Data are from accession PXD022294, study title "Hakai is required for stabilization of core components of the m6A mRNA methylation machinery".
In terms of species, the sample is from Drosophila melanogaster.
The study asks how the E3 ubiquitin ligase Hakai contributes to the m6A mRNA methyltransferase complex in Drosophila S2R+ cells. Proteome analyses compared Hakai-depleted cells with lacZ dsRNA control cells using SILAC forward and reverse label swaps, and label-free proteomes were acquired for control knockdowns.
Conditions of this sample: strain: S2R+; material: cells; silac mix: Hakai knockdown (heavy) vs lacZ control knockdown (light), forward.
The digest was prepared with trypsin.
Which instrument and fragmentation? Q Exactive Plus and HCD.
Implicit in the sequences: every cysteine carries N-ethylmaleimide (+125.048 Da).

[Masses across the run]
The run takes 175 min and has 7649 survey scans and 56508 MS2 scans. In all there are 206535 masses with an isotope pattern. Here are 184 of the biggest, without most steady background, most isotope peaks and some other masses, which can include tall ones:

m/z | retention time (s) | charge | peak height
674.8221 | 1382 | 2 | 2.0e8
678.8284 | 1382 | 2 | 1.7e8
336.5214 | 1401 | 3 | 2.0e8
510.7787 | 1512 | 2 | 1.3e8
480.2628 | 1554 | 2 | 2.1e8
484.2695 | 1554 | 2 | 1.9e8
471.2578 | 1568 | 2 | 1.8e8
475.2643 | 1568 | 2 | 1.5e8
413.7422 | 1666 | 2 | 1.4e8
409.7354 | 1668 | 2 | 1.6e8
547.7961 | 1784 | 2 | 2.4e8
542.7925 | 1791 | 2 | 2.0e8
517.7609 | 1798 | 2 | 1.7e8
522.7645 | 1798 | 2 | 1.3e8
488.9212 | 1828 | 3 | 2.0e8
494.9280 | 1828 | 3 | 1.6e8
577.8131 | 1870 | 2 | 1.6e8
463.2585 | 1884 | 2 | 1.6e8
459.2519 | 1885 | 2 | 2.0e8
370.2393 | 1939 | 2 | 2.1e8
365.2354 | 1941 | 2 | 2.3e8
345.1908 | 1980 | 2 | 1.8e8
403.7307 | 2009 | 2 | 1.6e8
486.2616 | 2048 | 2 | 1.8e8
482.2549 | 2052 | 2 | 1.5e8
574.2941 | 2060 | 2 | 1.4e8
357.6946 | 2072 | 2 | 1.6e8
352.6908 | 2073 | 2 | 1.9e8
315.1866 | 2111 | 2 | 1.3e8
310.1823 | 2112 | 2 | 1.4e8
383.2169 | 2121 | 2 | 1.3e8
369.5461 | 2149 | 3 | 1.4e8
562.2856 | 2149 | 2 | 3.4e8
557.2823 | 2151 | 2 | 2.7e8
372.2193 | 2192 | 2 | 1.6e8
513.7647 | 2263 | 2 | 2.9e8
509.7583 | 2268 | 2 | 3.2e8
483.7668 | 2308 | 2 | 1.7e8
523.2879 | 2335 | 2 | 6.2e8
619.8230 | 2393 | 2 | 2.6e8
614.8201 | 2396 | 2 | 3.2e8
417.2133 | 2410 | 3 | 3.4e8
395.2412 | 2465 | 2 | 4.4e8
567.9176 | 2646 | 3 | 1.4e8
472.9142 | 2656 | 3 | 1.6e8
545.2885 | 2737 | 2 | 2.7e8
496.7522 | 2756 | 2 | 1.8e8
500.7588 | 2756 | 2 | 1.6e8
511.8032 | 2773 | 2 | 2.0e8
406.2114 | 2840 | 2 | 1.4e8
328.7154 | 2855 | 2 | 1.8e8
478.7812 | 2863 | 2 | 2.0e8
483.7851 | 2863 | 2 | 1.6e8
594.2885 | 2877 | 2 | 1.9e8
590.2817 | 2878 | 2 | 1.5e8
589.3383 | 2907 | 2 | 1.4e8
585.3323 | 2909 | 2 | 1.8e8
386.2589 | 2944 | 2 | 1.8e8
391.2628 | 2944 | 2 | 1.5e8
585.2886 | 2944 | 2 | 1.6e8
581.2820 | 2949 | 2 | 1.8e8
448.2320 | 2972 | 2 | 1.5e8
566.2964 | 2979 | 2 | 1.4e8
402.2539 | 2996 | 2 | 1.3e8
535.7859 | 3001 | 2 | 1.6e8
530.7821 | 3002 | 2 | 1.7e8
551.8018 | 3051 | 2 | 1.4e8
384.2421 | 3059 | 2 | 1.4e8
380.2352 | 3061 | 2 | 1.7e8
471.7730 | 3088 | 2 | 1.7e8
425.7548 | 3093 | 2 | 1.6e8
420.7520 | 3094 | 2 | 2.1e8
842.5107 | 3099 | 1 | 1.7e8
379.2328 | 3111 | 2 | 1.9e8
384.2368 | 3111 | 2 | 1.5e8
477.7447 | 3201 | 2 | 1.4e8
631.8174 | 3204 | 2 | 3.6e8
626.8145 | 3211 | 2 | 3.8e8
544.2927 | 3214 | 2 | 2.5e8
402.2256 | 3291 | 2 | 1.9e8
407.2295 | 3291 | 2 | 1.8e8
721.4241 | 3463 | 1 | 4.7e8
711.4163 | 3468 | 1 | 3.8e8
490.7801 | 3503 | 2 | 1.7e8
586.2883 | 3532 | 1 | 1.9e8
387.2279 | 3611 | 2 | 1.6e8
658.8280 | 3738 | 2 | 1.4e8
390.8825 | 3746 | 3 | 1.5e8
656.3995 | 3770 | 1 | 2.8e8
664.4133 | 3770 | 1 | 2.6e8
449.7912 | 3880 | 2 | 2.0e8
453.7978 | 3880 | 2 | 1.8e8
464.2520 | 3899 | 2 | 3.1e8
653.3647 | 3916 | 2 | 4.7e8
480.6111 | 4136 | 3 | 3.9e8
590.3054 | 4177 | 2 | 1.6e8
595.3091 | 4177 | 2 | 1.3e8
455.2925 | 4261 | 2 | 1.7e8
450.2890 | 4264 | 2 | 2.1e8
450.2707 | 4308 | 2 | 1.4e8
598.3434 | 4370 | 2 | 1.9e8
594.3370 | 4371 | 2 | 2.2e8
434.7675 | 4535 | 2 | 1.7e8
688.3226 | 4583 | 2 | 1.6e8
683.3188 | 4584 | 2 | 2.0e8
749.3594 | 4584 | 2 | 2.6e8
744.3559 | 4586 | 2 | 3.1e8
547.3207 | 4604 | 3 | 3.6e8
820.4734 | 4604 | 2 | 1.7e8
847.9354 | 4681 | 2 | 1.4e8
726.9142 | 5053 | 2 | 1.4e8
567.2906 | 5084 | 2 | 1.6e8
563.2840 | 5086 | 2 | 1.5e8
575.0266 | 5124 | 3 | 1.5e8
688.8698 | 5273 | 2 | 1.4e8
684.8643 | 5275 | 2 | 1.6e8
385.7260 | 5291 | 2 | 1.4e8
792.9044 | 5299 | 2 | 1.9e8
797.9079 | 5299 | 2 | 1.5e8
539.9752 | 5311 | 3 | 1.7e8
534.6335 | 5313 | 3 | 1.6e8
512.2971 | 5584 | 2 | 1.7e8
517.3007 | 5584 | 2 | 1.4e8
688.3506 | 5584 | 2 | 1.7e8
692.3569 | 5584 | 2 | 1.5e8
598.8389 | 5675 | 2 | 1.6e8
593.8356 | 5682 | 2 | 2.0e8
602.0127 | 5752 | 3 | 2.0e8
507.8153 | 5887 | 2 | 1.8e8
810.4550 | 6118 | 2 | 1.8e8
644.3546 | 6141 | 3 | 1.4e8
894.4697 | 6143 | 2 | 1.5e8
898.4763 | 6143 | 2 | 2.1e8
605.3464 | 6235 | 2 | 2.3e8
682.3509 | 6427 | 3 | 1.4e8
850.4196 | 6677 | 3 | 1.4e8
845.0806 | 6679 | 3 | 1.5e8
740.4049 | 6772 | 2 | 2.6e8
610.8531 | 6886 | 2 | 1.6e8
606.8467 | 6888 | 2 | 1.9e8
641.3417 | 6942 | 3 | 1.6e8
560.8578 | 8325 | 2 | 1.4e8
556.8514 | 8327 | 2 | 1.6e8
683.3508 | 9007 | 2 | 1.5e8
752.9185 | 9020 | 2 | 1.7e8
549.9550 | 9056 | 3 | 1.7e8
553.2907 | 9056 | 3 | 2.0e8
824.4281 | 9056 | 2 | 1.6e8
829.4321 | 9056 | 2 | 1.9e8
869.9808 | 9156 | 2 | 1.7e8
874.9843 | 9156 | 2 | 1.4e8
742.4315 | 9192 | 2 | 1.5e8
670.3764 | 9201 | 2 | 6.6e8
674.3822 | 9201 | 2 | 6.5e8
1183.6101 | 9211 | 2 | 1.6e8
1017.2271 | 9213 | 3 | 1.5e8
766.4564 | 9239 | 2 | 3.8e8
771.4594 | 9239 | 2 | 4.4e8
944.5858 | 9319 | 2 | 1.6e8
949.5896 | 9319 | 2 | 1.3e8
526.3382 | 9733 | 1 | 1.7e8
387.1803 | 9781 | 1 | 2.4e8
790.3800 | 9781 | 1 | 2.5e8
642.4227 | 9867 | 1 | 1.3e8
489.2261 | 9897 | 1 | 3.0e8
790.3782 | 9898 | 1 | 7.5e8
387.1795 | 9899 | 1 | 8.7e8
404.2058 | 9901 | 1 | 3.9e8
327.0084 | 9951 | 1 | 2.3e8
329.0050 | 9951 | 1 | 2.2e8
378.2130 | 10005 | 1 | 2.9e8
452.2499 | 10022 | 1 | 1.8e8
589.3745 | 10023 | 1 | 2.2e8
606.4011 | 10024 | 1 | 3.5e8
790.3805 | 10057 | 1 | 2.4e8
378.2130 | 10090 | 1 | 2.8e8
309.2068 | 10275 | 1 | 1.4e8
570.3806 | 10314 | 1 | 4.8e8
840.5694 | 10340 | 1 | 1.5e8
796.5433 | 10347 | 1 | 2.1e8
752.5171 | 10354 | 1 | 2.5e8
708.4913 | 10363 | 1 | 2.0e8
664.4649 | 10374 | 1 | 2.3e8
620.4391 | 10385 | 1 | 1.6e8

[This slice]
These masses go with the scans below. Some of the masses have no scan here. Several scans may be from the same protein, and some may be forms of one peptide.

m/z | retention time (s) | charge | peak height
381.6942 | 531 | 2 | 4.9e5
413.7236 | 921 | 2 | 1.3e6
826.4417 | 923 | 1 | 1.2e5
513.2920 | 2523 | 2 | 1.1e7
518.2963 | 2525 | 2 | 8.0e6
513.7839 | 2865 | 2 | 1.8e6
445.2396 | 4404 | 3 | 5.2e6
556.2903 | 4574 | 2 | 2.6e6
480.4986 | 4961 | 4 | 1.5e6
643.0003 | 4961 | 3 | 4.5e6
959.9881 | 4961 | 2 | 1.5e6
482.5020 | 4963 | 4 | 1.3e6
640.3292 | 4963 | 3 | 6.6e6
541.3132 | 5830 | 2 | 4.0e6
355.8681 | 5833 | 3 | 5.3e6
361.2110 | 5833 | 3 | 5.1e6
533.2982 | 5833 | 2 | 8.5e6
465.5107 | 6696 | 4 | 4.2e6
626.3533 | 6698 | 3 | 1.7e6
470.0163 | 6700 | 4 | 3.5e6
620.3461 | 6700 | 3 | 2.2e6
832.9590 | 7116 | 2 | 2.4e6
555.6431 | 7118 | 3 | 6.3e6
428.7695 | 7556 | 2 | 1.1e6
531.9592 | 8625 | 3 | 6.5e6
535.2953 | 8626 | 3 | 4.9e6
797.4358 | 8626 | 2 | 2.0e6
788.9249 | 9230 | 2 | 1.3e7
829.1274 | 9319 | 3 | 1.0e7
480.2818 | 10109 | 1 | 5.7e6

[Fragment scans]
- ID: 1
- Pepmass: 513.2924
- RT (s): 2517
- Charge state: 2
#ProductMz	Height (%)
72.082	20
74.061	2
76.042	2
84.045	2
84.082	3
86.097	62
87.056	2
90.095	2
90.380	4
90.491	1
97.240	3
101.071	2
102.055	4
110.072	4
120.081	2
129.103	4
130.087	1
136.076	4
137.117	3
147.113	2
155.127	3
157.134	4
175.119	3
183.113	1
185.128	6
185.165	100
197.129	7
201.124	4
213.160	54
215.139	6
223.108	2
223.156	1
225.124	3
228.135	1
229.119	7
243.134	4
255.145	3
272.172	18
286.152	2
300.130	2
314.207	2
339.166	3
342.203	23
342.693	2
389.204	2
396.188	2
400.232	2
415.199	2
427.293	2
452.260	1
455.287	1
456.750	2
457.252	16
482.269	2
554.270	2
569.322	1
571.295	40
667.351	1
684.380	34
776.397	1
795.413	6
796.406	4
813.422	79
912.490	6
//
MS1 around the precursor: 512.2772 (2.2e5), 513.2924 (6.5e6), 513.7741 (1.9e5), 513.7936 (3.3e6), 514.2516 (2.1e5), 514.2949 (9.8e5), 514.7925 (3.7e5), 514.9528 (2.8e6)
First choice: LVEINGQPR (0.99)
Source protein: Nicotinate phosphoribosyltransferase (Naprt, Q9VQX4)
Annotation:
* 175.119 = y1
* 272.172 = y2
* 400.232 = y3
* 457.252 = y4
* 571.295 = y5
* 286.152 = y5²⁺
* 684.380 = y6
* 342.693 = y6²⁺
* 813.422 = y7
* 912.490 = y8
* 456.750 = y8²⁺
* 213.160 = b2
* 342.203 = b3
* 455.287 = b4
* 255.145 = y2-NH3
* 554.270 = y5-NH3
* 667.351 = y6-NH3
* 795.413 = y7-H2O
* 185.165 = a2
* 314.207 = a3
* 427.293 = a4
* 201.124 = int. VE-CO
* 215.139 = int. EI-CO
* 225.124 = int. EI-H2O
* 228.135 = int. IN
* 229.119 = int. VE
* 243.134 = int. EI
* 300.130 = int. NGQ
* 72.082 = imm(V)
* 84.045 = imm(E-H2O)
* 86.097 = imm(L/I)
* 87.056 = imm(N)
* 101.071 = imm(Q)
* 102.055 = imm(E)

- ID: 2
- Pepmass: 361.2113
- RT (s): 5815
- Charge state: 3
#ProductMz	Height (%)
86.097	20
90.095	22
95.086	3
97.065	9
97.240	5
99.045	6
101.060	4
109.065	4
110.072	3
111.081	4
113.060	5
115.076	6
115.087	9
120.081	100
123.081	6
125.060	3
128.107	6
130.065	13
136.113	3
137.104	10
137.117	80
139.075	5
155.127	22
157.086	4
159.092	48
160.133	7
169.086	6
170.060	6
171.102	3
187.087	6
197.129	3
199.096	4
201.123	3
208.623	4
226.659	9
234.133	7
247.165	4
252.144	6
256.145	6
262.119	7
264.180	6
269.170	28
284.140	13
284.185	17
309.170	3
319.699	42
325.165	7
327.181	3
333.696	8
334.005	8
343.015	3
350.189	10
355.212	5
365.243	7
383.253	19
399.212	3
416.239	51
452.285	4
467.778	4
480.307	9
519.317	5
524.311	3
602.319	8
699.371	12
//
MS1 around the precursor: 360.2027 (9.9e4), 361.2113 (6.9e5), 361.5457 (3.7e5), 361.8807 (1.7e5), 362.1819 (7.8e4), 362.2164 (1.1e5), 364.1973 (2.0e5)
First choice: FK(+8.01)VPWFNK(+8.01) (0.99)
Source protein: Nicotinate phosphoribosyltransferase (Naprt, Q9VQX4)
Annotation:
* 155.127 = y1
* 269.170 = y2
* 416.239 = y3
* 208.623 = y3²⁺
* 602.319 = y4
* 699.371 = y5
* 350.189 = y5²⁺
* 467.778 = y7²⁺
* 284.185 = b2
* 383.253 = b3
* 480.307 = b4
* 333.696 = b5²⁺
* 137.117 = y1-H2O
* 252.144 = y2-NH3
* 399.212 = y3-NH3
* 365.243 = b3-H2O
* 197.129 = int. VP
* 256.145 = int. PW-CO
* 262.119 = int. FN
* 284.140 = int. PW
* 519.317 = int. K(+8.01)VPW
* 120.081 = imm(F)
* 159.092 = imm(W)

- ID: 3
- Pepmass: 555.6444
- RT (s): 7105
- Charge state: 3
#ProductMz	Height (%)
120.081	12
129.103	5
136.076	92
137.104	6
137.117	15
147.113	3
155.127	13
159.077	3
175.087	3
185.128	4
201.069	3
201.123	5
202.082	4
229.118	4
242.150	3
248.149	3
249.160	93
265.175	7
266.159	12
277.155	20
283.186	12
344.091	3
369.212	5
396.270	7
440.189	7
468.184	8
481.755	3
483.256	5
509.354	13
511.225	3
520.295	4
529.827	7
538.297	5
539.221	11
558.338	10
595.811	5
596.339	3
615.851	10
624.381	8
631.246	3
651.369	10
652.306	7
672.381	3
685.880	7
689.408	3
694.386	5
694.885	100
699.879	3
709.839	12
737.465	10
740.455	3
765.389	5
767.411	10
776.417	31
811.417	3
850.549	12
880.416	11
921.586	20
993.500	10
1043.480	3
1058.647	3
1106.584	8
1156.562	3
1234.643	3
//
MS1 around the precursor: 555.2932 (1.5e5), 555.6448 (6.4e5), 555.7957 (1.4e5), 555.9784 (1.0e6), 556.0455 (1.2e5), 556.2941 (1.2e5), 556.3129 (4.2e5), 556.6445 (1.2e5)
First choice: LYSADGHALIDLLQK(+8.01) (0.99)
Source protein: Nicotinate phosphoribosyltransferase (Naprt, Q9VQX4)
Annotation:
* 155.127 = y1
* 283.186 = y2
* 396.270 = y3
* 509.354 = y4
* 624.381 = y5
* 737.465 = y6
* 850.549 = y7
* 921.586 = y8
* 1058.647 = y9
* 529.827 = y9²⁺
* 558.338 = y10²⁺
* 615.851 = y11²⁺
* 651.369 = y12²⁺
* 694.885 = y13²⁺
* 776.417 = y14²⁺
* 277.155 = b2
* 1156.562 = b11
* 137.117 = y1-H2O
* 265.175 = y2-H2O
* 266.159 = y2-NH3
* 685.880 = y13-H2O²⁺
* 767.411 = y14-H2O²⁺
* 249.160 = a2
* 159.077 = int. SA
* 185.128 = int. AL
* 201.123 = int. ID-CO
* 229.118 = int. ID
* 242.150 = int. LQ
* 136.076 = imm(Y)

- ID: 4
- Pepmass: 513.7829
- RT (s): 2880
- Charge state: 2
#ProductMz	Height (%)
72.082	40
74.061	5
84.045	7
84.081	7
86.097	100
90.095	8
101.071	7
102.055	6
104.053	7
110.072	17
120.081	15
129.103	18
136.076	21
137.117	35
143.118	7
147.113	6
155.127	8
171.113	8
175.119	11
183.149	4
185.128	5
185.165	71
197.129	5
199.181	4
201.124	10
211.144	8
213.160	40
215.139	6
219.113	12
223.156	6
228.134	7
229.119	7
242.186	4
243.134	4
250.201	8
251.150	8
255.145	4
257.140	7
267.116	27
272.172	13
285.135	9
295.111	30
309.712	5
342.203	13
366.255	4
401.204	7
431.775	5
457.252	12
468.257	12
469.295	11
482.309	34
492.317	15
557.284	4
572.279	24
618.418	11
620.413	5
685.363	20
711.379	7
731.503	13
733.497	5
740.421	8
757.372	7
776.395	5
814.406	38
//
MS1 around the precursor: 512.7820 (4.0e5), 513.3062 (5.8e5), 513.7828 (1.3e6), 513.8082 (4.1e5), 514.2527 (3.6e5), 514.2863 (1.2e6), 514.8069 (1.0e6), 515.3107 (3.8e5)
Against scan 1, the neutral mass is about 0.98 Da heavier. Recurring here: that scan's b2, b3, y1, y2 and y4. Shifted by that mass: that scan's y5 to 572.279, y6 to 685.363, y7 to 814.406.
First choice: LVEIN(+0.98)GQPR (0.99)
Source protein: Nicotinate phosphoribosyltransferase (Naprt, Q9VQX4)
Annotation:
* 175.119 = y1
* 272.172 = y2
* 457.252 = y4
* 572.279 = y5
* 685.363 = y6
* 814.406 = y7
* 213.160 = b2
* 342.203 = b3
* 255.145 = y2-NH3
* 185.165 = a2
* 201.124 = int. VE-CO
* 215.139 = int. EI-CO
* 229.119 = int. VE
* 243.134 = int. EI
* 72.082 = imm(V)
* 84.045 = imm(E-H2O)
* 86.097 = imm(L/I)
* 101.071 = imm(Q)
* 102.055 = imm(E)

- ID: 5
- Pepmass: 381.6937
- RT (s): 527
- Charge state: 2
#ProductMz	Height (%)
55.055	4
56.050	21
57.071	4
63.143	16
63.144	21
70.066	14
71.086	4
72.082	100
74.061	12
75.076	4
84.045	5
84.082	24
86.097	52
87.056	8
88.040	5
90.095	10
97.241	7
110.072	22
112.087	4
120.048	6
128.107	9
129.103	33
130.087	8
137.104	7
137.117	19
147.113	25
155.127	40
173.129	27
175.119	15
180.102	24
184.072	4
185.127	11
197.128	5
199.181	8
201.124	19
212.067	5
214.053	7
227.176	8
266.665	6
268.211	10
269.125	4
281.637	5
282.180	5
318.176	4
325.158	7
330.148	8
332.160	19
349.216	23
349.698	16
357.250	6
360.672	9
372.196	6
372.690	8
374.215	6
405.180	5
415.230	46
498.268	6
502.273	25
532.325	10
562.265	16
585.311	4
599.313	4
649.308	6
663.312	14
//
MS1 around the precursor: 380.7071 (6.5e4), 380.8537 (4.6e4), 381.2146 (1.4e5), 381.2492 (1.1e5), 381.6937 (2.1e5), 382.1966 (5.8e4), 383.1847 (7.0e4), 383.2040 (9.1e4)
First choice: VTM(+15.99)PGNK (0.99)
Source protein: Nicotinate phosphoribosyltransferase (Naprt, Q9VQX4)
Annotation:
* 147.113 = y1
* 318.176 = y3
* 415.230 = y4
* 562.265 = y5
* 281.637 = y5²⁺
* 663.312 = y6
* 332.160 = y6²⁺
* 201.124 = b2
* 129.103 = y1-H2O
* 130.087 = y1-NH3
* 498.268 = y5-CH4SO
* 599.313 = y6-CH4SO
* 330.148 = b3-H2O
* 173.129 = a2
* 349.698 = precursor-CH4SO²⁺
* 372.690 = precursor-H2O²⁺
* 269.125 = int. PGN
* 70.066 = imm(P)
* 72.082 = imm(V)
* 74.061 = imm(T)
* 84.082 = imm(K-NH3)
* 87.056 = imm(N)

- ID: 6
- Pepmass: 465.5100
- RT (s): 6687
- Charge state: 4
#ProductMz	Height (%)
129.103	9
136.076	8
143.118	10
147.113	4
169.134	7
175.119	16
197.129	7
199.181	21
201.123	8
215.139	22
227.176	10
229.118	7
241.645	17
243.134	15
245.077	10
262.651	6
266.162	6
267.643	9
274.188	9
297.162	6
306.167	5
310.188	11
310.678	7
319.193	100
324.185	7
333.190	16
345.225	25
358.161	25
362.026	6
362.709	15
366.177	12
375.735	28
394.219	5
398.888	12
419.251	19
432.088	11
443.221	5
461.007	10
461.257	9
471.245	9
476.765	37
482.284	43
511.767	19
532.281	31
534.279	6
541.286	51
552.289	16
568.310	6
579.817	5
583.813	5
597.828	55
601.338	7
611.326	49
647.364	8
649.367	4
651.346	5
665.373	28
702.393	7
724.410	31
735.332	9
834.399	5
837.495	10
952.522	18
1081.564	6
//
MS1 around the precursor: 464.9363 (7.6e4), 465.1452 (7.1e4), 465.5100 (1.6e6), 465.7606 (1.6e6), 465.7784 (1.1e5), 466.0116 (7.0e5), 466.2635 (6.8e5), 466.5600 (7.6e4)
First choice: HKQTGILEDLLEHAVR (0.99)
Source protein: Nicotinate phosphoribosyltransferase (Naprt, Q9VQX4)
Annotation:
* 175.119 = y1
* 274.188 = y2
* 345.225 = y3
* 482.284 = y4
* 241.645 = y4²⁺
* 611.326 = y5
* 306.167 = y5²⁺
* 724.410 = y6
* 362.709 = y6²⁺
* 837.495 = y7
* 419.251 = y7²⁺
* 952.522 = y8
* 476.765 = y8²⁺
* 1081.564 = y9
* 541.286 = y9²⁺
* 597.828 = y10²⁺
* 398.888 = y10³⁺
* 266.162 = b2
* 394.219 = b3
* 552.289 = b5
* 665.373 = b6
* 333.190 = b6²⁺
* 511.767 = b9²⁺
* 568.310 = b10²⁺
* 297.162 = y5-H2O²⁺
* 532.281 = y9-H2O²⁺
* 534.279 = b5-H2O
* 267.643 = b5-H2O²⁺
* 647.364 = b6-H2O
* 324.185 = b6-H2O²⁺
* 461.007 = precursor-H2O⁴⁺
* 461.257 = precursor-NH3⁴⁺
* 199.181 = int. IL-CO
* 201.123 = int. DL-CO
* 215.139 = int. LE-CO
* 227.176 = int. IL
* 229.118 = int. DL
* 243.134 = int. LE
* 245.077 = int. ED
* 358.161 = int. LED
* 471.245 = int. ILED

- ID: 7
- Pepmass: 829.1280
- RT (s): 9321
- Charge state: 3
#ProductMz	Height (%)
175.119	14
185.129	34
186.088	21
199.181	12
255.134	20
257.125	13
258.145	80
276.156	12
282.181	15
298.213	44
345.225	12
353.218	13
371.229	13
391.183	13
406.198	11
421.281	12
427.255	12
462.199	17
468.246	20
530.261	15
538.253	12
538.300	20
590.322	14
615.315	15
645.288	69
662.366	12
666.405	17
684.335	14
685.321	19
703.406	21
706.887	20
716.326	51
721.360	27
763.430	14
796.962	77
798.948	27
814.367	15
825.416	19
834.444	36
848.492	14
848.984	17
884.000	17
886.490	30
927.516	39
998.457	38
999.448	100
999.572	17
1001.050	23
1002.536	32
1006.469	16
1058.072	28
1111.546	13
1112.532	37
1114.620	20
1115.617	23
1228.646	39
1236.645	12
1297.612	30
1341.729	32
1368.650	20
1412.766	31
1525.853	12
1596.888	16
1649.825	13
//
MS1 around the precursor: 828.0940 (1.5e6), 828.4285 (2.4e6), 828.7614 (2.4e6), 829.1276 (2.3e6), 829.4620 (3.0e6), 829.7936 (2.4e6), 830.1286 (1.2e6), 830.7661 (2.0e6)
First choice: SGLLNFSAVALALNDLGYHALGIR (0.99)
Source protein: Nicotinate phosphoribosyltransferase (Naprt, Q9VQX4)
Annotation:
* 175.119 = y1
* 345.225 = y3
* 666.405 = y6
* 886.490 = y8
* 999.572 = y9
* 1228.646 = y11
* 1341.729 = y12
* 1412.766 = y13
* 706.887 = y13²⁺
* 1525.853 = y14
* 763.430 = y14²⁺
* 1596.888 = y15
* 798.948 = y15²⁺
* 884.000 = y17²⁺
* 927.516 = y18²⁺
* 1001.050 = y19²⁺
* 1058.072 = y20²⁺
* 258.145 = b3
* 371.229 = b4
* 662.366 = y12-H2O²⁺
* 353.218 = b4-H2O
* 468.246 = b5-NH3
* 615.315 = b6-NH3
Probably mixed in: LAIIEYMPALAGQLGQEFFDQK (3+, m/z 828.10): b2 185.129, b3 298.213, y5 684.335, b6 703.406, b7 834.444, y8 998.457, b9 1002.536, y9 1111.546, b10 1115.617

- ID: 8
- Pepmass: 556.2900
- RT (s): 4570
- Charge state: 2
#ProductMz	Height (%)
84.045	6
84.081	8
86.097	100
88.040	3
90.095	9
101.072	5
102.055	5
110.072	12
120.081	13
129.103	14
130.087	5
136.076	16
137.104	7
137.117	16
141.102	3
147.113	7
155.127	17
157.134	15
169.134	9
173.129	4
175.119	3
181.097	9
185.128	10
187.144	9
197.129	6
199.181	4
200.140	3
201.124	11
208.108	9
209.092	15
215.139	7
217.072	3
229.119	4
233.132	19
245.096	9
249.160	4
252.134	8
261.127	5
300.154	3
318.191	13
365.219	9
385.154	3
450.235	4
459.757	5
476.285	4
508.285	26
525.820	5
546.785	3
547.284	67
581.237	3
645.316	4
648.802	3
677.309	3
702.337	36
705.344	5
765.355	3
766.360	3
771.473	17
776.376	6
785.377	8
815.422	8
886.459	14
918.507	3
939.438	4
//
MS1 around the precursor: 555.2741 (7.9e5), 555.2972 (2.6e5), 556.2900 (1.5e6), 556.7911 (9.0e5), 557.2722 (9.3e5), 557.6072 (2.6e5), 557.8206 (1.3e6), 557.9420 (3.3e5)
First choice: QPALGCVYK(+8.01) (0.99)
Source protein: Nicotinate phosphoribosyltransferase (Naprt, Q9VQX4)
Annotation:
* 155.127 = y1
* 318.191 = y2
* 645.316 = y4
* 702.337 = y5
* 815.422 = y6
* 886.459 = y7
* 137.117 = y1-H2O
* 208.108 = b2-H2O
* 209.092 = b2-NH3
* 450.235 = b5-NH3
* 677.309 = b6-H2O
* 776.376 = b7-H2O
* 939.438 = b8-H2O
* 101.072 = a1
* 547.284 = precursor-H2O²⁺
* 157.134 = int. AL-CO
* 185.128 = int. AL
* 385.154 = int. GCV
* 84.045 = imm(Q-NH3)
* 86.097 = imm(L/I)
* 136.076 = imm(Y)

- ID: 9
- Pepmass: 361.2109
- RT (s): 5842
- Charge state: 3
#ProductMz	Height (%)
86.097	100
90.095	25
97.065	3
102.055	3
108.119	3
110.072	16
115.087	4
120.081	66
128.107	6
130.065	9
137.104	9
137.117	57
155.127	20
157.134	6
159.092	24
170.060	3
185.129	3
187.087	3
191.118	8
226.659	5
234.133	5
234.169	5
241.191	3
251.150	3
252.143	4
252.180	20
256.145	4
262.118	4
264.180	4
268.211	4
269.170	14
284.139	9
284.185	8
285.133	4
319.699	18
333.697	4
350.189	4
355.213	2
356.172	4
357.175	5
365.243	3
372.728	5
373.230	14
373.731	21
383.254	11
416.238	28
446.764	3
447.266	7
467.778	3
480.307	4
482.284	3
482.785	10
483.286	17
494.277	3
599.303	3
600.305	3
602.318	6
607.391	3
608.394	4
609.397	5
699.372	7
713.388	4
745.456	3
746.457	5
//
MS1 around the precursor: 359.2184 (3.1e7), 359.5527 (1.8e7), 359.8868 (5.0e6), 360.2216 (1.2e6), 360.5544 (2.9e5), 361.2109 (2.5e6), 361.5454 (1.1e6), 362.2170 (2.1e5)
Same precursor as scan 2 and at about the same time. Shared peaks include that scan's b5²⁺, y1, y2, y3, y4, y5, y5²⁺ and y7²⁺.
First choice: FK(+8.01)VPWFNK(+8.01) (0.99)
Source protein: Nicotinate phosphoribosyltransferase (Naprt, Q9VQX4)
Annotation:
* 155.127 = y1
* 269.170 = y2
* 416.238 = y3
* 602.318 = y4
* 699.372 = y5
* 350.189 = y5²⁺
* 467.778 = y7²⁺
* 284.185 = b2
* 383.254 = b3
* 480.307 = b4
* 333.697 = b5²⁺
* 137.117 = y1-H2O
* 252.143 = y2-NH3
* 365.243 = b3-H2O
* 120.081 = imm(F)
* 159.092 = imm(W)

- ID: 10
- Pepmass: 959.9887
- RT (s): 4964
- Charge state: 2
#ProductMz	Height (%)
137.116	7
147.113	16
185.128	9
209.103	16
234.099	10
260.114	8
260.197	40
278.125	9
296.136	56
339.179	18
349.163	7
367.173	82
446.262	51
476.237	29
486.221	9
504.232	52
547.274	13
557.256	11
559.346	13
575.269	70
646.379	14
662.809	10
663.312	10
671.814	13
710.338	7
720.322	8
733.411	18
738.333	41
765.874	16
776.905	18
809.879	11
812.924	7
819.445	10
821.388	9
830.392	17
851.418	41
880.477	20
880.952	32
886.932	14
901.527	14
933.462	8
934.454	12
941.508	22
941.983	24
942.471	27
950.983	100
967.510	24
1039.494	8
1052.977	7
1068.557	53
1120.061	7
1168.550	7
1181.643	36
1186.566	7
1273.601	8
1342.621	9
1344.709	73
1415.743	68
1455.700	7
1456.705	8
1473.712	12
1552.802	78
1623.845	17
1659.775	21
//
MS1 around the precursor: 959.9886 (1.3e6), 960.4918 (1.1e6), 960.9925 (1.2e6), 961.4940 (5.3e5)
First choice: GTHAHAYITSFSSIGELK (0.99)
Source protein: Nicotinate phosphoribosyltransferase (Naprt, Q9VQX4)
Annotation:
* 147.113 = y1
* 260.197 = y2
* 446.262 = y4
* 559.346 = y5
* 646.379 = y6
* 733.411 = y7
* 880.477 = y8
* 967.510 = y9
* 1068.557 = y10
* 1181.643 = y11
* 1344.709 = y12
* 1415.743 = y13
* 1552.802 = y14
* 776.905 = y14²⁺
* 1623.845 = y15
* 880.952 = y16²⁺
* 296.136 = b3
* 367.173 = b4
* 504.232 = b5
* 575.269 = b6
* 738.333 = b7
* 851.418 = b8
* 1039.494 = b10
* 1186.566 = b11
* 1273.601 = b12
* 1473.712 = b14
* 765.874 = b15²⁺
* 1659.775 = b16
* 830.392 = b16²⁺
* 886.932 = b17²⁺
* 278.125 = b3-H2O
* 349.163 = b4-H2O
* 486.221 = b5-H2O
* 557.256 = b6-H2O
* 720.322 = b7-H2O
* 934.454 = b9-H2O
* 1168.550 = b11-H2O
* 1342.621 = b13-H2O
* 671.814 = b13-H2O²⁺
* 1455.700 = b14-H2O
* 821.388 = b16-H2O²⁺
* 339.179 = a4
* 476.237 = a5
* 547.274 = a6
* 710.338 = a7
* 950.983 = precursor-H2O²⁺
* 209.103 = int. HA
* 1456.705 = b14-H2O 13C

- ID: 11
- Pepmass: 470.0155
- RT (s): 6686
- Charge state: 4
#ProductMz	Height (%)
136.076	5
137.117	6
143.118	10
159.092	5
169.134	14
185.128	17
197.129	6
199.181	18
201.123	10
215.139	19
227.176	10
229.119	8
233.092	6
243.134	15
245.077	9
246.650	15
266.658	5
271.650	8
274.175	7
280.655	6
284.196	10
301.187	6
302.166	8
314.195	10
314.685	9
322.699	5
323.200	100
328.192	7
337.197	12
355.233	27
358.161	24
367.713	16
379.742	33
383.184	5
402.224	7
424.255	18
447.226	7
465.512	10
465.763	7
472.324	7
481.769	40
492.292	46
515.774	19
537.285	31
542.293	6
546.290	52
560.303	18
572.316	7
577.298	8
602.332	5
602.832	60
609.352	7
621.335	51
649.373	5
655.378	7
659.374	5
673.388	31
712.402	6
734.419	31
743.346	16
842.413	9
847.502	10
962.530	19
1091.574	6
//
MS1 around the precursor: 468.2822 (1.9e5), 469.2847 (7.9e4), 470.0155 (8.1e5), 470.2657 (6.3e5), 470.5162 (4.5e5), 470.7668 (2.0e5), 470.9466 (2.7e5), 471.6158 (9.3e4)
First choice: HK(+8.01)QTGILEDLLEHAVR(+10.01) (0.99)
Source protein: Nicotinate phosphoribosyltransferase (Naprt, Q9VQX4)
Annotation:
* 185.128 = y1
* 284.196 = y2
* 355.233 = y3
* 492.292 = y4
* 246.650 = y4²⁺
* 621.335 = y5
* 734.419 = y6
* 367.713 = y6²⁺
* 847.502 = y7
* 424.255 = y7²⁺
* 962.530 = y8
* 481.769 = y8²⁺
* 1091.574 = y9
* 546.290 = y9²⁺
* 602.832 = y10²⁺
* 402.224 = y10³⁺
* 659.374 = y11²⁺
* 274.175 = b2
* 560.303 = b5
* 280.655 = b5²⁺
* 673.388 = b6
* 337.197 = b6²⁺
* 515.774 = b9²⁺
* 572.316 = b10²⁺
* 302.166 = y5-H2O²⁺
* 537.285 = y9-H2O²⁺
* 542.293 = b5-H2O
* 271.650 = b5-H2O²⁺
* 655.378 = b6-H2O
* 328.192 = b6-H2O²⁺
* 465.512 = precursor-H2O⁴⁺
* 465.763 = precursor-NH3⁴⁺
* 199.181 = int. IL-CO
* 201.123 = int. DL-CO
* 215.139 = int. LE-CO
* 227.176 = int. IL
* 229.119 = int. DL
* 243.134 = int. LE
* 245.077 = int. ED
* 358.161 = int. LED

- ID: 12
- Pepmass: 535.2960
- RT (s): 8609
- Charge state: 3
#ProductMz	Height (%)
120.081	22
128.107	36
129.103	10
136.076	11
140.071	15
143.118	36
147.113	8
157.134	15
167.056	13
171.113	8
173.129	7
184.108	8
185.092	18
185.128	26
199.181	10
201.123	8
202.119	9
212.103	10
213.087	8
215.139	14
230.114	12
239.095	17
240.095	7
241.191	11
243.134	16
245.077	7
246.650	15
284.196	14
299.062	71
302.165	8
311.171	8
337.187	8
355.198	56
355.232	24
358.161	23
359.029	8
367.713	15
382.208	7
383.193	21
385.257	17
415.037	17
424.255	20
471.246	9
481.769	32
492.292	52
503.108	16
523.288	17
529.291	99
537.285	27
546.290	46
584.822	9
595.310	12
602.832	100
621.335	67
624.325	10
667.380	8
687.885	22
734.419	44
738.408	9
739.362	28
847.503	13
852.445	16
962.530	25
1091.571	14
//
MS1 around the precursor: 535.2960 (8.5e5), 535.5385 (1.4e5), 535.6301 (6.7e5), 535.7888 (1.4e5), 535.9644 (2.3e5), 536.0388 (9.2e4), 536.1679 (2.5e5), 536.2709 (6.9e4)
Against scan 11, this peptide measures about 273.17 Da lighter. Recurring here: scan 11's y6²⁺, y7, y7²⁺, y8, y8²⁺, y9, y9²⁺ and y10²⁺.
First choice: QTGILEDLLEHAVR(+10.01) (0.99)
Source protein: Nicotinate phosphoribosyltransferase (Naprt, Q9VQX4)
Annotation:
* 185.128 = y1
* 284.196 = y2
* 355.232 = y3
* 492.292 = y4
* 246.650 = y4²⁺
* 621.335 = y5
* 311.171 = y5²⁺
* 734.419 = y6
* 367.713 = y6²⁺
* 847.503 = y7
* 424.255 = y7²⁺
* 962.530 = y8
* 481.769 = y8²⁺
* 1091.571 = y9
* 546.290 = y9²⁺
* 602.832 = y10²⁺
* 687.885 = y12²⁺
* 738.408 = y13²⁺
* 230.114 = b2
* 302.165 = y5-H2O²⁺
* 537.285 = y9-H2O²⁺
* 212.103 = b2-H2O
* 213.087 = b2-NH3
* 382.208 = b4-H2O
* 383.193 = b4-NH3
* 739.362 = b7-H2O
* 852.445 = b8-H2O
* 202.119 = a2
* 529.291 = precursor-H2O³⁺
* 143.118 = int. GI-CO
* 171.113 = int. GI
* 215.139 = int. LE-CO
* 243.134 = int. LE
* 245.077 = int. ED
* 358.161 = int. LED
* 471.246 = int. ILED

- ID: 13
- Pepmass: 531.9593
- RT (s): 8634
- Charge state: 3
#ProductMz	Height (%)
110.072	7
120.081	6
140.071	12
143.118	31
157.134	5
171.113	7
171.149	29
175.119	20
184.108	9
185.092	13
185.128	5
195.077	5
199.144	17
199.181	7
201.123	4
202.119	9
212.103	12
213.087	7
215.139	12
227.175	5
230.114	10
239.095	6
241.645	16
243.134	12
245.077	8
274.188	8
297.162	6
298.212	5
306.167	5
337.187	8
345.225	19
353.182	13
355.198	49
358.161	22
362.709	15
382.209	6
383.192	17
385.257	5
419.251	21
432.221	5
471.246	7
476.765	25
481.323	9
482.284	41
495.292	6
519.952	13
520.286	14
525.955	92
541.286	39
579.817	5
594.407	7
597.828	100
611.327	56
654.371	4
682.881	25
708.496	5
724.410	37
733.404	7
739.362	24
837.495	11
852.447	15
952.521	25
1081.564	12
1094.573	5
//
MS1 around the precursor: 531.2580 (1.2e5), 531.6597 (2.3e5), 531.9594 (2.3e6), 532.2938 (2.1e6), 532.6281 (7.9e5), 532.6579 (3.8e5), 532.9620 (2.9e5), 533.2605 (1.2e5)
Relative to scan 12, this peptide measures about 10.01 Da lighter. The peaks in common include scan 12's b2. Moved by the same mass, divided by the ion's charge: scan 12's y1 to 175.119, y2 to 274.188, y3 to 345.225, y4 to 482.284, y4²⁺ to 241.645.
First choice: QTGILEDLLEHAVR (0.99)
Source protein: Nicotinate phosphoribosyltransferase (Naprt, Q9VQX4)
Annotation:
* 175.119 = y1
* 274.188 = y2
* 345.225 = y3
* 482.284 = y4
* 241.645 = y4²⁺
* 611.327 = y5
* 306.167 = y5²⁺
* 724.410 = y6
* 362.709 = y6²⁺
* 837.495 = y7
* 419.251 = y7²⁺
* 952.521 = y8
* 476.765 = y8²⁺
* 1081.564 = y9
* 541.286 = y9²⁺
* 597.828 = y10²⁺
* 654.371 = y11²⁺
* 682.881 = y12²⁺
* 733.404 = y13²⁺
* 230.114 = b2
* 297.162 = y5-H2O²⁺
* 212.103 = b2-H2O
* 213.087 = b2-NH3
* 382.209 = b4-H2O
* 383.192 = b4-NH3
* 495.292 = b5-H2O
* 739.362 = b7-H2O
* 852.447 = b8-H2O
* 1094.573 = b10-H2O
* 202.119 = a2
* 525.955 = precursor-H2O³⁺
* 143.118 = int. GI-CO
* 171.113 = int. GI
* 199.181 = int. IL-CO
* 215.139 = int. LE-CO
* 227.175 = int. IL
* 243.134 = int. LE
* 245.077 = int. ED
* 358.161 = int. LED
* 471.246 = int. ILED
* 110.072 = imm(H)

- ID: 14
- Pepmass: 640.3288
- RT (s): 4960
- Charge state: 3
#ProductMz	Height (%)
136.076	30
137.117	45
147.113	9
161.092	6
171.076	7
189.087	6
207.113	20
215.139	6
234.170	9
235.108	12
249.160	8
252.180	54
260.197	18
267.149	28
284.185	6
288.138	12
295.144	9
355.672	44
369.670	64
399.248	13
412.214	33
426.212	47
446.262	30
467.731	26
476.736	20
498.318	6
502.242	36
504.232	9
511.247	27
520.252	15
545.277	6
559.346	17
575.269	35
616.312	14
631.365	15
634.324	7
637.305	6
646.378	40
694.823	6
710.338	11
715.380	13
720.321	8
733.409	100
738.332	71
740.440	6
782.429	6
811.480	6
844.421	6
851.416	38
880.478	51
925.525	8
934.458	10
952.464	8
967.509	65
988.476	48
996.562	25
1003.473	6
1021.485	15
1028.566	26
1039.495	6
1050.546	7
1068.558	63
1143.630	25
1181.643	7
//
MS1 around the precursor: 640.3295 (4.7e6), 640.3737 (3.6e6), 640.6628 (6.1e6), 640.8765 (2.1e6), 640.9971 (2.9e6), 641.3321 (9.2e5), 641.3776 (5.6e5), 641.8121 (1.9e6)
The same neutral mass as scan 10, in a different charge state and at about the same time. Recurring here: scan 10's y4, y5, y6, y7, y8, y9, y10 and y11.
First choice: GTHAHAYITSFSSIGELK (0.99)
Source protein: Nicotinate phosphoribosyltransferase (Naprt, Q9VQX4)
Annotation:
* 147.113 = y1
* 260.197 = y2
* 446.262 = y4
* 559.346 = y5
* 646.378 = y6
* 733.409 = y7
* 880.478 = y8
* 967.509 = y9
* 1068.558 = y10
* 1181.643 = y11
* 504.232 = b5
* 575.269 = b6
* 288.138 = b6²⁺
* 738.332 = b7
* 369.670 = b7²⁺
* 851.416 = b8
* 426.212 = b8²⁺
* 952.464 = b9
* 476.736 = b9²⁺
* 1039.495 = b10
* 520.252 = b10²⁺
* 637.305 = b12²⁺
* 1050.546 = y10-H2O
* 720.321 = b7-H2O
* 934.458 = b9-H2O
* 467.731 = b9-H2O²⁺
* 1021.485 = b10-H2O
* 511.247 = b10-H2O²⁺
* 710.338 = a7
* 634.324 = precursor-H2O³⁺
* 161.092 = int. TS-CO
* 171.076 = int. TS-H2O
* 189.087 = int. TS
* 207.113 = int. AY-CO
* 215.139 = int. IT
* 235.108 = int. AY
* 136.076 = imm(Y)

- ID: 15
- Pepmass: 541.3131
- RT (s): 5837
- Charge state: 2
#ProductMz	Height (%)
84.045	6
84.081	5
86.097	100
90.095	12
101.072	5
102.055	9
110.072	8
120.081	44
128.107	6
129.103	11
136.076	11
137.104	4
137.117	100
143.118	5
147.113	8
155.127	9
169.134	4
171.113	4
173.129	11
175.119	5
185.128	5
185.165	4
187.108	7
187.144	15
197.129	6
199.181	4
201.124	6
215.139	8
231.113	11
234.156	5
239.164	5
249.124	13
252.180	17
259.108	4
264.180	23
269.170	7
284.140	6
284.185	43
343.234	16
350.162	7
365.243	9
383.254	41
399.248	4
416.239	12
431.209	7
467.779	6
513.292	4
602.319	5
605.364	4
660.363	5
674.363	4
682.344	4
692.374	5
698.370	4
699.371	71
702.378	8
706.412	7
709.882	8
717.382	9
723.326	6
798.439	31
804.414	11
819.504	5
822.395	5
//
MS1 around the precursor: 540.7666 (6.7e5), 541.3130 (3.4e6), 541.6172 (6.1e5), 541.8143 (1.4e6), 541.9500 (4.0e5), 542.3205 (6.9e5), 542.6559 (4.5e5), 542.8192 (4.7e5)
The same neutral mass as scan 2, at another charge and at about the same time. The peaks in common include that scan's b2, b3, y1, y2, y3, y4, y5 and y7²⁺.
First choice: FK(+8.01)VPWFNK(+8.01) (0.99)
Source protein: Nicotinate phosphoribosyltransferase (Naprt, Q9VQX4)
Annotation:
* 155.127 = y1
* 269.170 = y2
* 416.239 = y3
* 602.319 = y4
* 699.371 = y5
* 798.439 = y6
* 467.779 = y7²⁺
* 284.185 = b2
* 383.254 = b3
* 137.117 = y1-H2O
* 682.344 = y5-NH3
* 365.243 = b3-H2O
* 431.209 = int. PWF
* 120.081 = imm(F)

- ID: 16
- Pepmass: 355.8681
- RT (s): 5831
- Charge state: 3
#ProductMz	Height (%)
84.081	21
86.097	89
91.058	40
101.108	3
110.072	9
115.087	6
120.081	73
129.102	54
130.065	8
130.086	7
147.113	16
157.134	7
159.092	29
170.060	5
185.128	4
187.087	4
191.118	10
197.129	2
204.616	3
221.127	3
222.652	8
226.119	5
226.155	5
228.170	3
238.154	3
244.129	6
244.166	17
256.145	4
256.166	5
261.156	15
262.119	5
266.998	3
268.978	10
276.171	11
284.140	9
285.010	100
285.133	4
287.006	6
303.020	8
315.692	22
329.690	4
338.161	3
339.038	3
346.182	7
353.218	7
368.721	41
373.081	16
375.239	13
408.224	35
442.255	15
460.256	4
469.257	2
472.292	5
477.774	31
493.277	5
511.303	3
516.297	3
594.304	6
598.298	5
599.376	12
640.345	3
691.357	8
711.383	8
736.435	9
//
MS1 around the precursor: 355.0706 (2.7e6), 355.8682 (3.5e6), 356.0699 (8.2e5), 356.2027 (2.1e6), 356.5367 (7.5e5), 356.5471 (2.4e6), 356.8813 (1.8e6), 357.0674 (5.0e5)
First choice: FKVPWFNK (0.99)
Source protein: Nicotinate phosphoribosyltransferase (Naprt, Q9VQX4)
Annotation:
* 147.113 = y1
* 261.156 = y2
* 408.224 = y3
* 204.616 = y3²⁺
* 594.304 = y4
* 691.357 = y5
* 346.182 = y5²⁺
* 276.171 = b2
* 375.239 = b3
* 472.292 = b4
* 329.690 = b5²⁺
* 129.102 = y1-H2O
* 130.086 = y1-NH3
* 244.129 = y2-NH3
* 511.303 = int. KVPW
* 84.081 = imm(K-NH3)
* 101.108 = imm(K)
* 120.081 = imm(F)
* 159.092 = imm(W)
Probably mixed in: IAFHLELPK (3+, m/z 356.55): b2 185.128, y2 244.166, b4 469.257, y5 599.376, b6 711.383, y6 736.435

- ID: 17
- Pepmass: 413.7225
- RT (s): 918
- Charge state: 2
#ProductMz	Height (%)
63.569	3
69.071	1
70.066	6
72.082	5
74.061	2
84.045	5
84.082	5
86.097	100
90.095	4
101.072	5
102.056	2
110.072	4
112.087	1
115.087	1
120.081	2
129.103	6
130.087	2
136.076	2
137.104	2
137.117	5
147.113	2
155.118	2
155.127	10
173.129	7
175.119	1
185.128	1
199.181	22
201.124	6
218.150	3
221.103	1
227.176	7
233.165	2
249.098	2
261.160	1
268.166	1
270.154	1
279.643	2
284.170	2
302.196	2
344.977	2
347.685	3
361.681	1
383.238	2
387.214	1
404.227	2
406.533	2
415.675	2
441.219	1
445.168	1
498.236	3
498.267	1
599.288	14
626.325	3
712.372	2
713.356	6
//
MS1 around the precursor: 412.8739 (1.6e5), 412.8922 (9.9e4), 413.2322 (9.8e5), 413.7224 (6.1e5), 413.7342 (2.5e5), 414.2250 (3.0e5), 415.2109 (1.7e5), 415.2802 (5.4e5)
First choice: LSQDVEK(+8.01) (0.85)
Source protein: Nicotinate phosphoribosyltransferase (Naprt, Q9VQX4)
Annotation:
* 155.127 = y1
* 284.170 = y2
* 383.238 = y3
* 498.267 = y4
* 626.325 = y5
* 713.356 = y6
* 201.124 = b2
* 137.117 = y1-H2O
* 173.129 = a2
* 72.082 = imm(V)
* 84.045 = imm(E-H2O)
* 86.097 = imm(L/I)
* 101.072 = imm(Q)
* 102.056 = imm(E)

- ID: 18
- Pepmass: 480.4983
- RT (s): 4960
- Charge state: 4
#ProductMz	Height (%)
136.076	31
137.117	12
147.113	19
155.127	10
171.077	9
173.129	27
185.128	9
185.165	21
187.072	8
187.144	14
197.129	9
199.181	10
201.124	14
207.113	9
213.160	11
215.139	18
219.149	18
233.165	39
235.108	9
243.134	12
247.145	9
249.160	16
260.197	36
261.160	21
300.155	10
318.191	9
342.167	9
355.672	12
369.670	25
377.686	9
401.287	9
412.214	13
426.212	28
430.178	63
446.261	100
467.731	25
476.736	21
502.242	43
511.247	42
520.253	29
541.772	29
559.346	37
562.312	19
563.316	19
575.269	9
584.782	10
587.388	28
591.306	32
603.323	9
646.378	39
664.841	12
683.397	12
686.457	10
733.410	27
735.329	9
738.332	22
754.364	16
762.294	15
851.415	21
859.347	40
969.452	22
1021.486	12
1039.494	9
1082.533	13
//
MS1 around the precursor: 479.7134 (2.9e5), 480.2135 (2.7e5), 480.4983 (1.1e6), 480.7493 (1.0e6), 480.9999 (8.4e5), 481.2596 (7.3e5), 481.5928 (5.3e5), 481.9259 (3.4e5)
The same neutral mass as scan 14, at another charge and at about the same time. Shared peaks include scan 14's b10, b10²⁺, y1, y2, y4, y5, y6 and y7.
First choice: GTHAHAYITSFSSIGELK (0.99)
Source protein: Nicotinate phosphoribosyltransferase (Naprt, Q9VQX4)
Annotation:
* 147.113 = y1
* 260.197 = y2
* 446.261 = y4
* 559.346 = y5
* 646.378 = y6
* 733.410 = y7
* 575.269 = b6
* 738.332 = b7
* 369.670 = b7²⁺
* 851.415 = b8
* 426.212 = b8²⁺
* 476.736 = b9²⁺
* 1039.494 = b10
* 520.253 = b10²⁺
* 467.731 = b9-H2O²⁺
* 1021.486 = b10-H2O
* 511.247 = b10-H2O²⁺
* 584.782 = b11-H2O²⁺
* 173.129 = int. SI-CO
* 187.072 = int. GE
* 187.144 = int. IT-CO
* 197.129 = int. IT-H2O
* 201.124 = int. SI
* 207.113 = int. AY-CO
* 215.139 = int. IT
* 235.108 = int. AY
* 243.134 = int. EL
* 300.155 = int. IGE
* 136.076 = imm(Y)

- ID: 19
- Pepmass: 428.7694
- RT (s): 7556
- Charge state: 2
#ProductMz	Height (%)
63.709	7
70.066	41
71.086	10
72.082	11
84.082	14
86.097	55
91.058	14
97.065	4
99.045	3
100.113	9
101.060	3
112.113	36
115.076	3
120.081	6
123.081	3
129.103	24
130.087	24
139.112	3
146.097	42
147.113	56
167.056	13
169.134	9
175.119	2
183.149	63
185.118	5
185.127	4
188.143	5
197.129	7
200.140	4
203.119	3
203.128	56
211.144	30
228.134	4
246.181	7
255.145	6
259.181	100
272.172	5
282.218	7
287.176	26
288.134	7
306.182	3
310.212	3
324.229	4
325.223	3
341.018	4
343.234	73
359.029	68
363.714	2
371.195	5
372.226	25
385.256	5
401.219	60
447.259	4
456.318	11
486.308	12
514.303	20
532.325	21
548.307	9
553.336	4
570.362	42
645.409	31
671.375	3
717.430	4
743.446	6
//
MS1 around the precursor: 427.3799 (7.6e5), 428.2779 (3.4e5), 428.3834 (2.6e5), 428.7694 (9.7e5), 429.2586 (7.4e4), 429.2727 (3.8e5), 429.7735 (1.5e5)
First choice: (+26.02)-LFNIPVK (0.80)
Source protein: Nicotinate phosphoribosyltransferase (Naprt, Q9VQX4), if the peptide is right
Annotation:
* 147.113 = y1
* 246.181 = y2
* 343.234 = y3
* 456.318 = y4
* 570.362 = y5
* 717.430 = y6
* 287.176 = b2
* 401.219 = b3
* 514.303 = b4
* 129.103 = y1-H2O
* 130.087 = y1-NH3
* 325.223 = y3-H2O
* 553.336 = y5-NH3
* 112.113 = a1
* 259.181 = a2
* 486.308 = a4
* 169.134 = int. PV-CO
* 183.149 = int. IP-CO
* 197.129 = int. PV
* 200.140 = int. NI-CO
* 211.144 = int. IP
* 228.134 = int. NI
* 310.212 = int. IPV
* 70.066 = imm(P)
* 72.082 = imm(V)
* 84.082 = imm(K-NH3)
* 86.097 = imm(L/I)
* 120.081 = imm(F)

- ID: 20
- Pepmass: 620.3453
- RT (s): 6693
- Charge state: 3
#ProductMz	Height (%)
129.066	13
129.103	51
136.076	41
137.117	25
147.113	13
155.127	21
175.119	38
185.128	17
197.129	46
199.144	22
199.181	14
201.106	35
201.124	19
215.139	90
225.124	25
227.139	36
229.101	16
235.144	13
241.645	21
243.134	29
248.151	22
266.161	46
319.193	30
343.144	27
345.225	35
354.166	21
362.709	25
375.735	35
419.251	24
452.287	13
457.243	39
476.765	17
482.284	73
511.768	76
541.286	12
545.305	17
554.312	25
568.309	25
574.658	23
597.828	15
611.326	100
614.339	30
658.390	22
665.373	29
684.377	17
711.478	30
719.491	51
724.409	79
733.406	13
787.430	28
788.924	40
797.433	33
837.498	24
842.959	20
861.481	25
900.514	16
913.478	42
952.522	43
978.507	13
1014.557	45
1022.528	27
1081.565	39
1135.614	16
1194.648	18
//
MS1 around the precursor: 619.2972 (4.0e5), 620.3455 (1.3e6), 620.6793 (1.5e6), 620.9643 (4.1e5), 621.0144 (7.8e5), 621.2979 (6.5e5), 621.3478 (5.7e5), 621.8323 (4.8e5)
Same neutral mass as scan 6, in a different charge state and at about the same time. The peaks in common include scan 6's y6²⁺, y7, y7²⁺, y8, y8²⁺, y9, y9²⁺ and y10²⁺.
First choice: HKQTGILEDLLEHAVR (0.99)
Source protein: Nicotinate phosphoribosyltransferase (Naprt, Q9VQX4)
Annotation:
* 175.119 = y1
* 345.225 = y3
* 482.284 = y4
* 241.645 = y4²⁺
* 611.326 = y5
* 724.409 = y6
* 362.709 = y6²⁺
* 837.498 = y7
* 419.251 = y7²⁺
* 952.522 = y8
* 476.765 = y8²⁺
* 1081.565 = y9
* 541.286 = y9²⁺
* 1194.648 = y10
* 597.828 = y10²⁺
* 733.406 = y13²⁺
* 797.433 = y14²⁺
* 861.481 = y15²⁺
* 574.658 = y15³⁺
* 266.161 = b2
* 665.373 = b6
* 1022.528 = b9
* 511.768 = b9²⁺
* 1135.614 = b10
* 568.309 = b10²⁺
* 842.959 = b15²⁺
* 788.924 = y14-NH3²⁺
* 248.151 = b2-H2O
* 614.339 = precursor-H2O³⁺
* 215.139 = int. LE-CO
* 225.124 = int. LE-H2O
* 243.134 = int. LE

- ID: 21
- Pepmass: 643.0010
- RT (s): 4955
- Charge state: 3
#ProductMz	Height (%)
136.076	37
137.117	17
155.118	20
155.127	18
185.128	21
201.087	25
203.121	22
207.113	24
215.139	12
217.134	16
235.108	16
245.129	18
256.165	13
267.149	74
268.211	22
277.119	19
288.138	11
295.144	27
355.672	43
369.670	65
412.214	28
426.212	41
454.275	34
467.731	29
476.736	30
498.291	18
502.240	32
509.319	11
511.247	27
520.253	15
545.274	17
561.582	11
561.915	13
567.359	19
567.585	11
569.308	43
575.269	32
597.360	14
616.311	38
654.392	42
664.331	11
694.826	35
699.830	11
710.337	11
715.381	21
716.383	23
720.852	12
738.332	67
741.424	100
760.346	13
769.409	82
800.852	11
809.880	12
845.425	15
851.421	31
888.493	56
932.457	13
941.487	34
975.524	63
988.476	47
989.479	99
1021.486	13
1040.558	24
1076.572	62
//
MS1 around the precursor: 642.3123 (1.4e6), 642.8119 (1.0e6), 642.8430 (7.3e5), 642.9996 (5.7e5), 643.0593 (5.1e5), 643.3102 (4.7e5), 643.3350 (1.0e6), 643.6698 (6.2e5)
Compared with scan 14, the neutral mass is about 8.02 Da heavier. Recurring here: scan 14's b6, b6²⁺, b7, b7²⁺, b8, b8²⁺, b9²⁺ and b10²⁺. Shifted by that mass: scan 14's y1 to 155.127, y2 to 268.211, y4 to 454.275, y5 to 567.359, y6 to 654.392.
First choice: GTHAHAYITSFSSIGELK(+8.01) (0.99)
Source protein: Nicotinate phosphoribosyltransferase (Naprt, Q9VQX4)
Annotation:
* 155.127 = y1
* 268.211 = y2
* 454.275 = y4
* 567.359 = y5
* 654.392 = y6
* 741.424 = y7
* 888.493 = y8
* 975.524 = y9
* 1076.572 = y10
* 575.269 = b6
* 288.138 = b6²⁺
* 738.332 = b7
* 369.670 = b7²⁺
* 851.421 = b8
* 426.212 = b8²⁺
* 476.736 = b9²⁺
* 520.253 = b10²⁺
* 137.117 = y1-H2O
* 467.731 = b9-H2O²⁺
* 1021.486 = b10-H2O
* 511.247 = b10-H2O²⁺
* 710.337 = a7
* 207.113 = int. AY-CO
* 215.139 = int. IT
* 235.108 = int. AY
* 136.076 = imm(Y)

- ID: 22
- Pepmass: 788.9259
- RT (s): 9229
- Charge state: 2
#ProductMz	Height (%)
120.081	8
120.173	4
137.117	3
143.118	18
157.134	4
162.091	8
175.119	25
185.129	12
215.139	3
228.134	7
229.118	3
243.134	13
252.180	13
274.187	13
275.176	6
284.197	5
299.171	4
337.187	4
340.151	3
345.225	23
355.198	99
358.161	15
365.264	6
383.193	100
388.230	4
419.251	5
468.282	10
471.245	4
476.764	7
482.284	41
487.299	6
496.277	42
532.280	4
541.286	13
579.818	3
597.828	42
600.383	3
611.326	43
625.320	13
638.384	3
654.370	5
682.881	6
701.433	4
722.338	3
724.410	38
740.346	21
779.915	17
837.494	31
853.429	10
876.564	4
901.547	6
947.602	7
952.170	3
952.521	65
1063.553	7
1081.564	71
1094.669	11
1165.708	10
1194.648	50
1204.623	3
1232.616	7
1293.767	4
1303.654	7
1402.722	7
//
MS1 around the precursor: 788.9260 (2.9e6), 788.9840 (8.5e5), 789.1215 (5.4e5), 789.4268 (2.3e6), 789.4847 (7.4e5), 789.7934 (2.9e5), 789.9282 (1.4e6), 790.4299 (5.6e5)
Compared with scan 13, the neutral mass is about 17.02 Da lighter. Recurring here: that scan's y7²⁺, y8, y8²⁺, y9, y9²⁺, y10²⁺, y11²⁺ and y12²⁺.
First choice: (-17.03)-QTGILEDLLEHAVR (0.99)
Source protein: Nicotinate phosphoribosyltransferase (Naprt, Q9VQX4)
Annotation:
* 175.119 = y1
* 274.187 = y2
* 345.225 = y3
* 482.284 = y4
* 611.326 = y5
* 724.410 = y6
* 837.494 = y7
* 419.251 = y7²⁺
* 952.521 = y8
* 476.764 = y8²⁺
* 1081.564 = y9
* 541.286 = y9²⁺
* 1194.648 = y10
* 597.828 = y10²⁺
* 654.370 = y11²⁺
* 682.881 = y12²⁺
* 383.193 = b4
* 496.277 = b5
* 625.320 = b6
* 740.346 = b7
* 853.429 = b8
* 1232.616 = b11
* 1303.654 = b12
* 1402.722 = b13
* 1063.553 = y9-H2O
* 532.280 = y9-H2O²⁺
* 722.338 = b7-H2O
* 355.198 = a4
* 468.282 = a5
* 1204.623 = a11
* 779.915 = precursor-H2O²⁺
* 215.139 = int. LE-CO
* 229.118 = int. DL
* 243.134 = int. LE
* 284.197 = int. GIL
* 340.151 = int. LED-H2O
* 358.161 = int. LED
* 471.245 = int. ILED
Probably mixed in: KPLVIIAEDIDGEALSTLVVNR (3+, m/z 789.12): y3 388.230, y4 487.299, y5 600.383, y6 701.433, y8 901.547

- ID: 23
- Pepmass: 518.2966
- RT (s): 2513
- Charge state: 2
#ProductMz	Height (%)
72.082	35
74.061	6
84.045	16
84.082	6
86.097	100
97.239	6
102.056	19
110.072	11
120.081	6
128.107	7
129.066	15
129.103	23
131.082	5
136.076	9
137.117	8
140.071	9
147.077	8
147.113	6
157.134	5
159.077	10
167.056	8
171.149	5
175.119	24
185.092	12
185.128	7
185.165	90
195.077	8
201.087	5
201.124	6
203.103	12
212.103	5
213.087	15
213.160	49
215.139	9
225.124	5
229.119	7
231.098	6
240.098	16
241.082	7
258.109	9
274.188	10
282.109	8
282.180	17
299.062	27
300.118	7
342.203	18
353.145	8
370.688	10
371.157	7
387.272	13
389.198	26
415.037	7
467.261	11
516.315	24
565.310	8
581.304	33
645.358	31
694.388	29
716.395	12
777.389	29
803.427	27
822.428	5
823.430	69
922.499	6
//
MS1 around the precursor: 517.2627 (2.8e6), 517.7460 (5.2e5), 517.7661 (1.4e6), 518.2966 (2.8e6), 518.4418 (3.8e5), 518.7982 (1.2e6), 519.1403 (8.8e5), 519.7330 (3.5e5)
Relative to scan 1, this peptide measures about 10.01 Da heavier. Shared peaks include that scan's b2 and b3. Shifted by that mass: scan 1's y1 to 185.128, y2 to 282.180, y4 to 467.261, y5 to 581.304, y6 to 694.388.
First choice: LVEINGQPR(+10.01) (0.99)
Source protein: Nicotinate phosphoribosyltransferase (Naprt, Q9VQX4)
Annotation:
* 185.128 = y1
* 282.180 = y2
* 467.261 = y4
* 581.304 = y5
* 694.388 = y6
* 823.430 = y7
* 922.499 = y8
* 213.160 = b2
* 342.203 = b3
* 185.165 = a2
* 201.124 = int. VE-CO
* 229.119 = int. VE
* 72.082 = imm(V)
* 84.045 = imm(E-H2O)
* 86.097 = imm(L/I)
* 102.056 = imm(E)

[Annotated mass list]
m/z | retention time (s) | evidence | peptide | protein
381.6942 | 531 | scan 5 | VTM(+15.99)PGNK | Naprt
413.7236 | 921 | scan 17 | LSQDVEK(+8.01) | Naprt
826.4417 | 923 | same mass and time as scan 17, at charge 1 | LSQDVEK(+8.01) | Naprt
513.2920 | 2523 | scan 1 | LVEINGQPR | Naprt
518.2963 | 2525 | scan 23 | LVEINGQPR(+10.01) | Naprt
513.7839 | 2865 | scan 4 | LVEIN(+0.98)GQPR | Naprt
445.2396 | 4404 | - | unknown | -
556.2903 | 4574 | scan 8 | QPALGCVYK(+8.01) | Naprt
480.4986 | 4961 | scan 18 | GTHAHAYITSFSSIGELK | Naprt
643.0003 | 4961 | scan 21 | GTHAHAYITSFSSIGELK(+8.01) | Naprt
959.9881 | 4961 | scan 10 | GTHAHAYITSFSSIGELK | Naprt
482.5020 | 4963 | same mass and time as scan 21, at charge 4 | GTHAHAYITSFSSIGELK(+8.01) | Naprt
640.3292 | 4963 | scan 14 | GTHAHAYITSFSSIGELK | Naprt
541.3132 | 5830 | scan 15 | FK(+8.01)VPWFNK(+8.01) | Naprt
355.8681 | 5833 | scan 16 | FKVPWFNK | Naprt
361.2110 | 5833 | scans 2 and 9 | FK(+8.01)VPWFNK(+8.01) | Naprt
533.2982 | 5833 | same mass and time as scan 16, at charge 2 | FKVPWFNK | Naprt
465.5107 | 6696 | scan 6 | HKQTGILEDLLEHAVR | Naprt
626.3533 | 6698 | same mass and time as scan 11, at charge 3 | HK(+8.01)QTGILEDLLEHAVR(+10.01) | Naprt
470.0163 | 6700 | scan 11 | HK(+8.01)QTGILEDLLEHAVR(+10.01) | Naprt
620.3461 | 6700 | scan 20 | HKQTGILEDLLEHAVR | Naprt
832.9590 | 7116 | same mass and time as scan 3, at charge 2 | LYSADGHALIDLLQK(+8.01) | Naprt
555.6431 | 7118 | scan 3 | LYSADGHALIDLLQK(+8.01) | Naprt
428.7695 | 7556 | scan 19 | (+26.02)-LFNIPVK (uncertain) | Naprt, if the peptide is right
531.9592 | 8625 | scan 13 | QTGILEDLLEHAVR | Naprt
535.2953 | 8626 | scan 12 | QTGILEDLLEHAVR(+10.01) | Naprt
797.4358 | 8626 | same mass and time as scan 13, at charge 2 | QTGILEDLLEHAVR | Naprt
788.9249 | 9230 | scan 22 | (-17.03)-QTGILEDLLEHAVR | Naprt
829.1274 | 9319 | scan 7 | SGLLNFSAVALALNDLGYHALGIR | Naprt
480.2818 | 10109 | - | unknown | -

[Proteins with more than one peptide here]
- Scans 1, 2, 3, 4, 5, 6, 7, 8, 9, 10, 11, 12, 13, 14, 15, 16, 17, 18, 20, 21, 22 and 23: 10 peptides of Nicotinate phosphoribosyltransferase (Naprt, Q9VQX4). These scans cover residues 221-238, 244-259, 306-329, 353-360, 399-416, 419-432 and 437-451 of its 555 residues. Scan 19 may belong here too.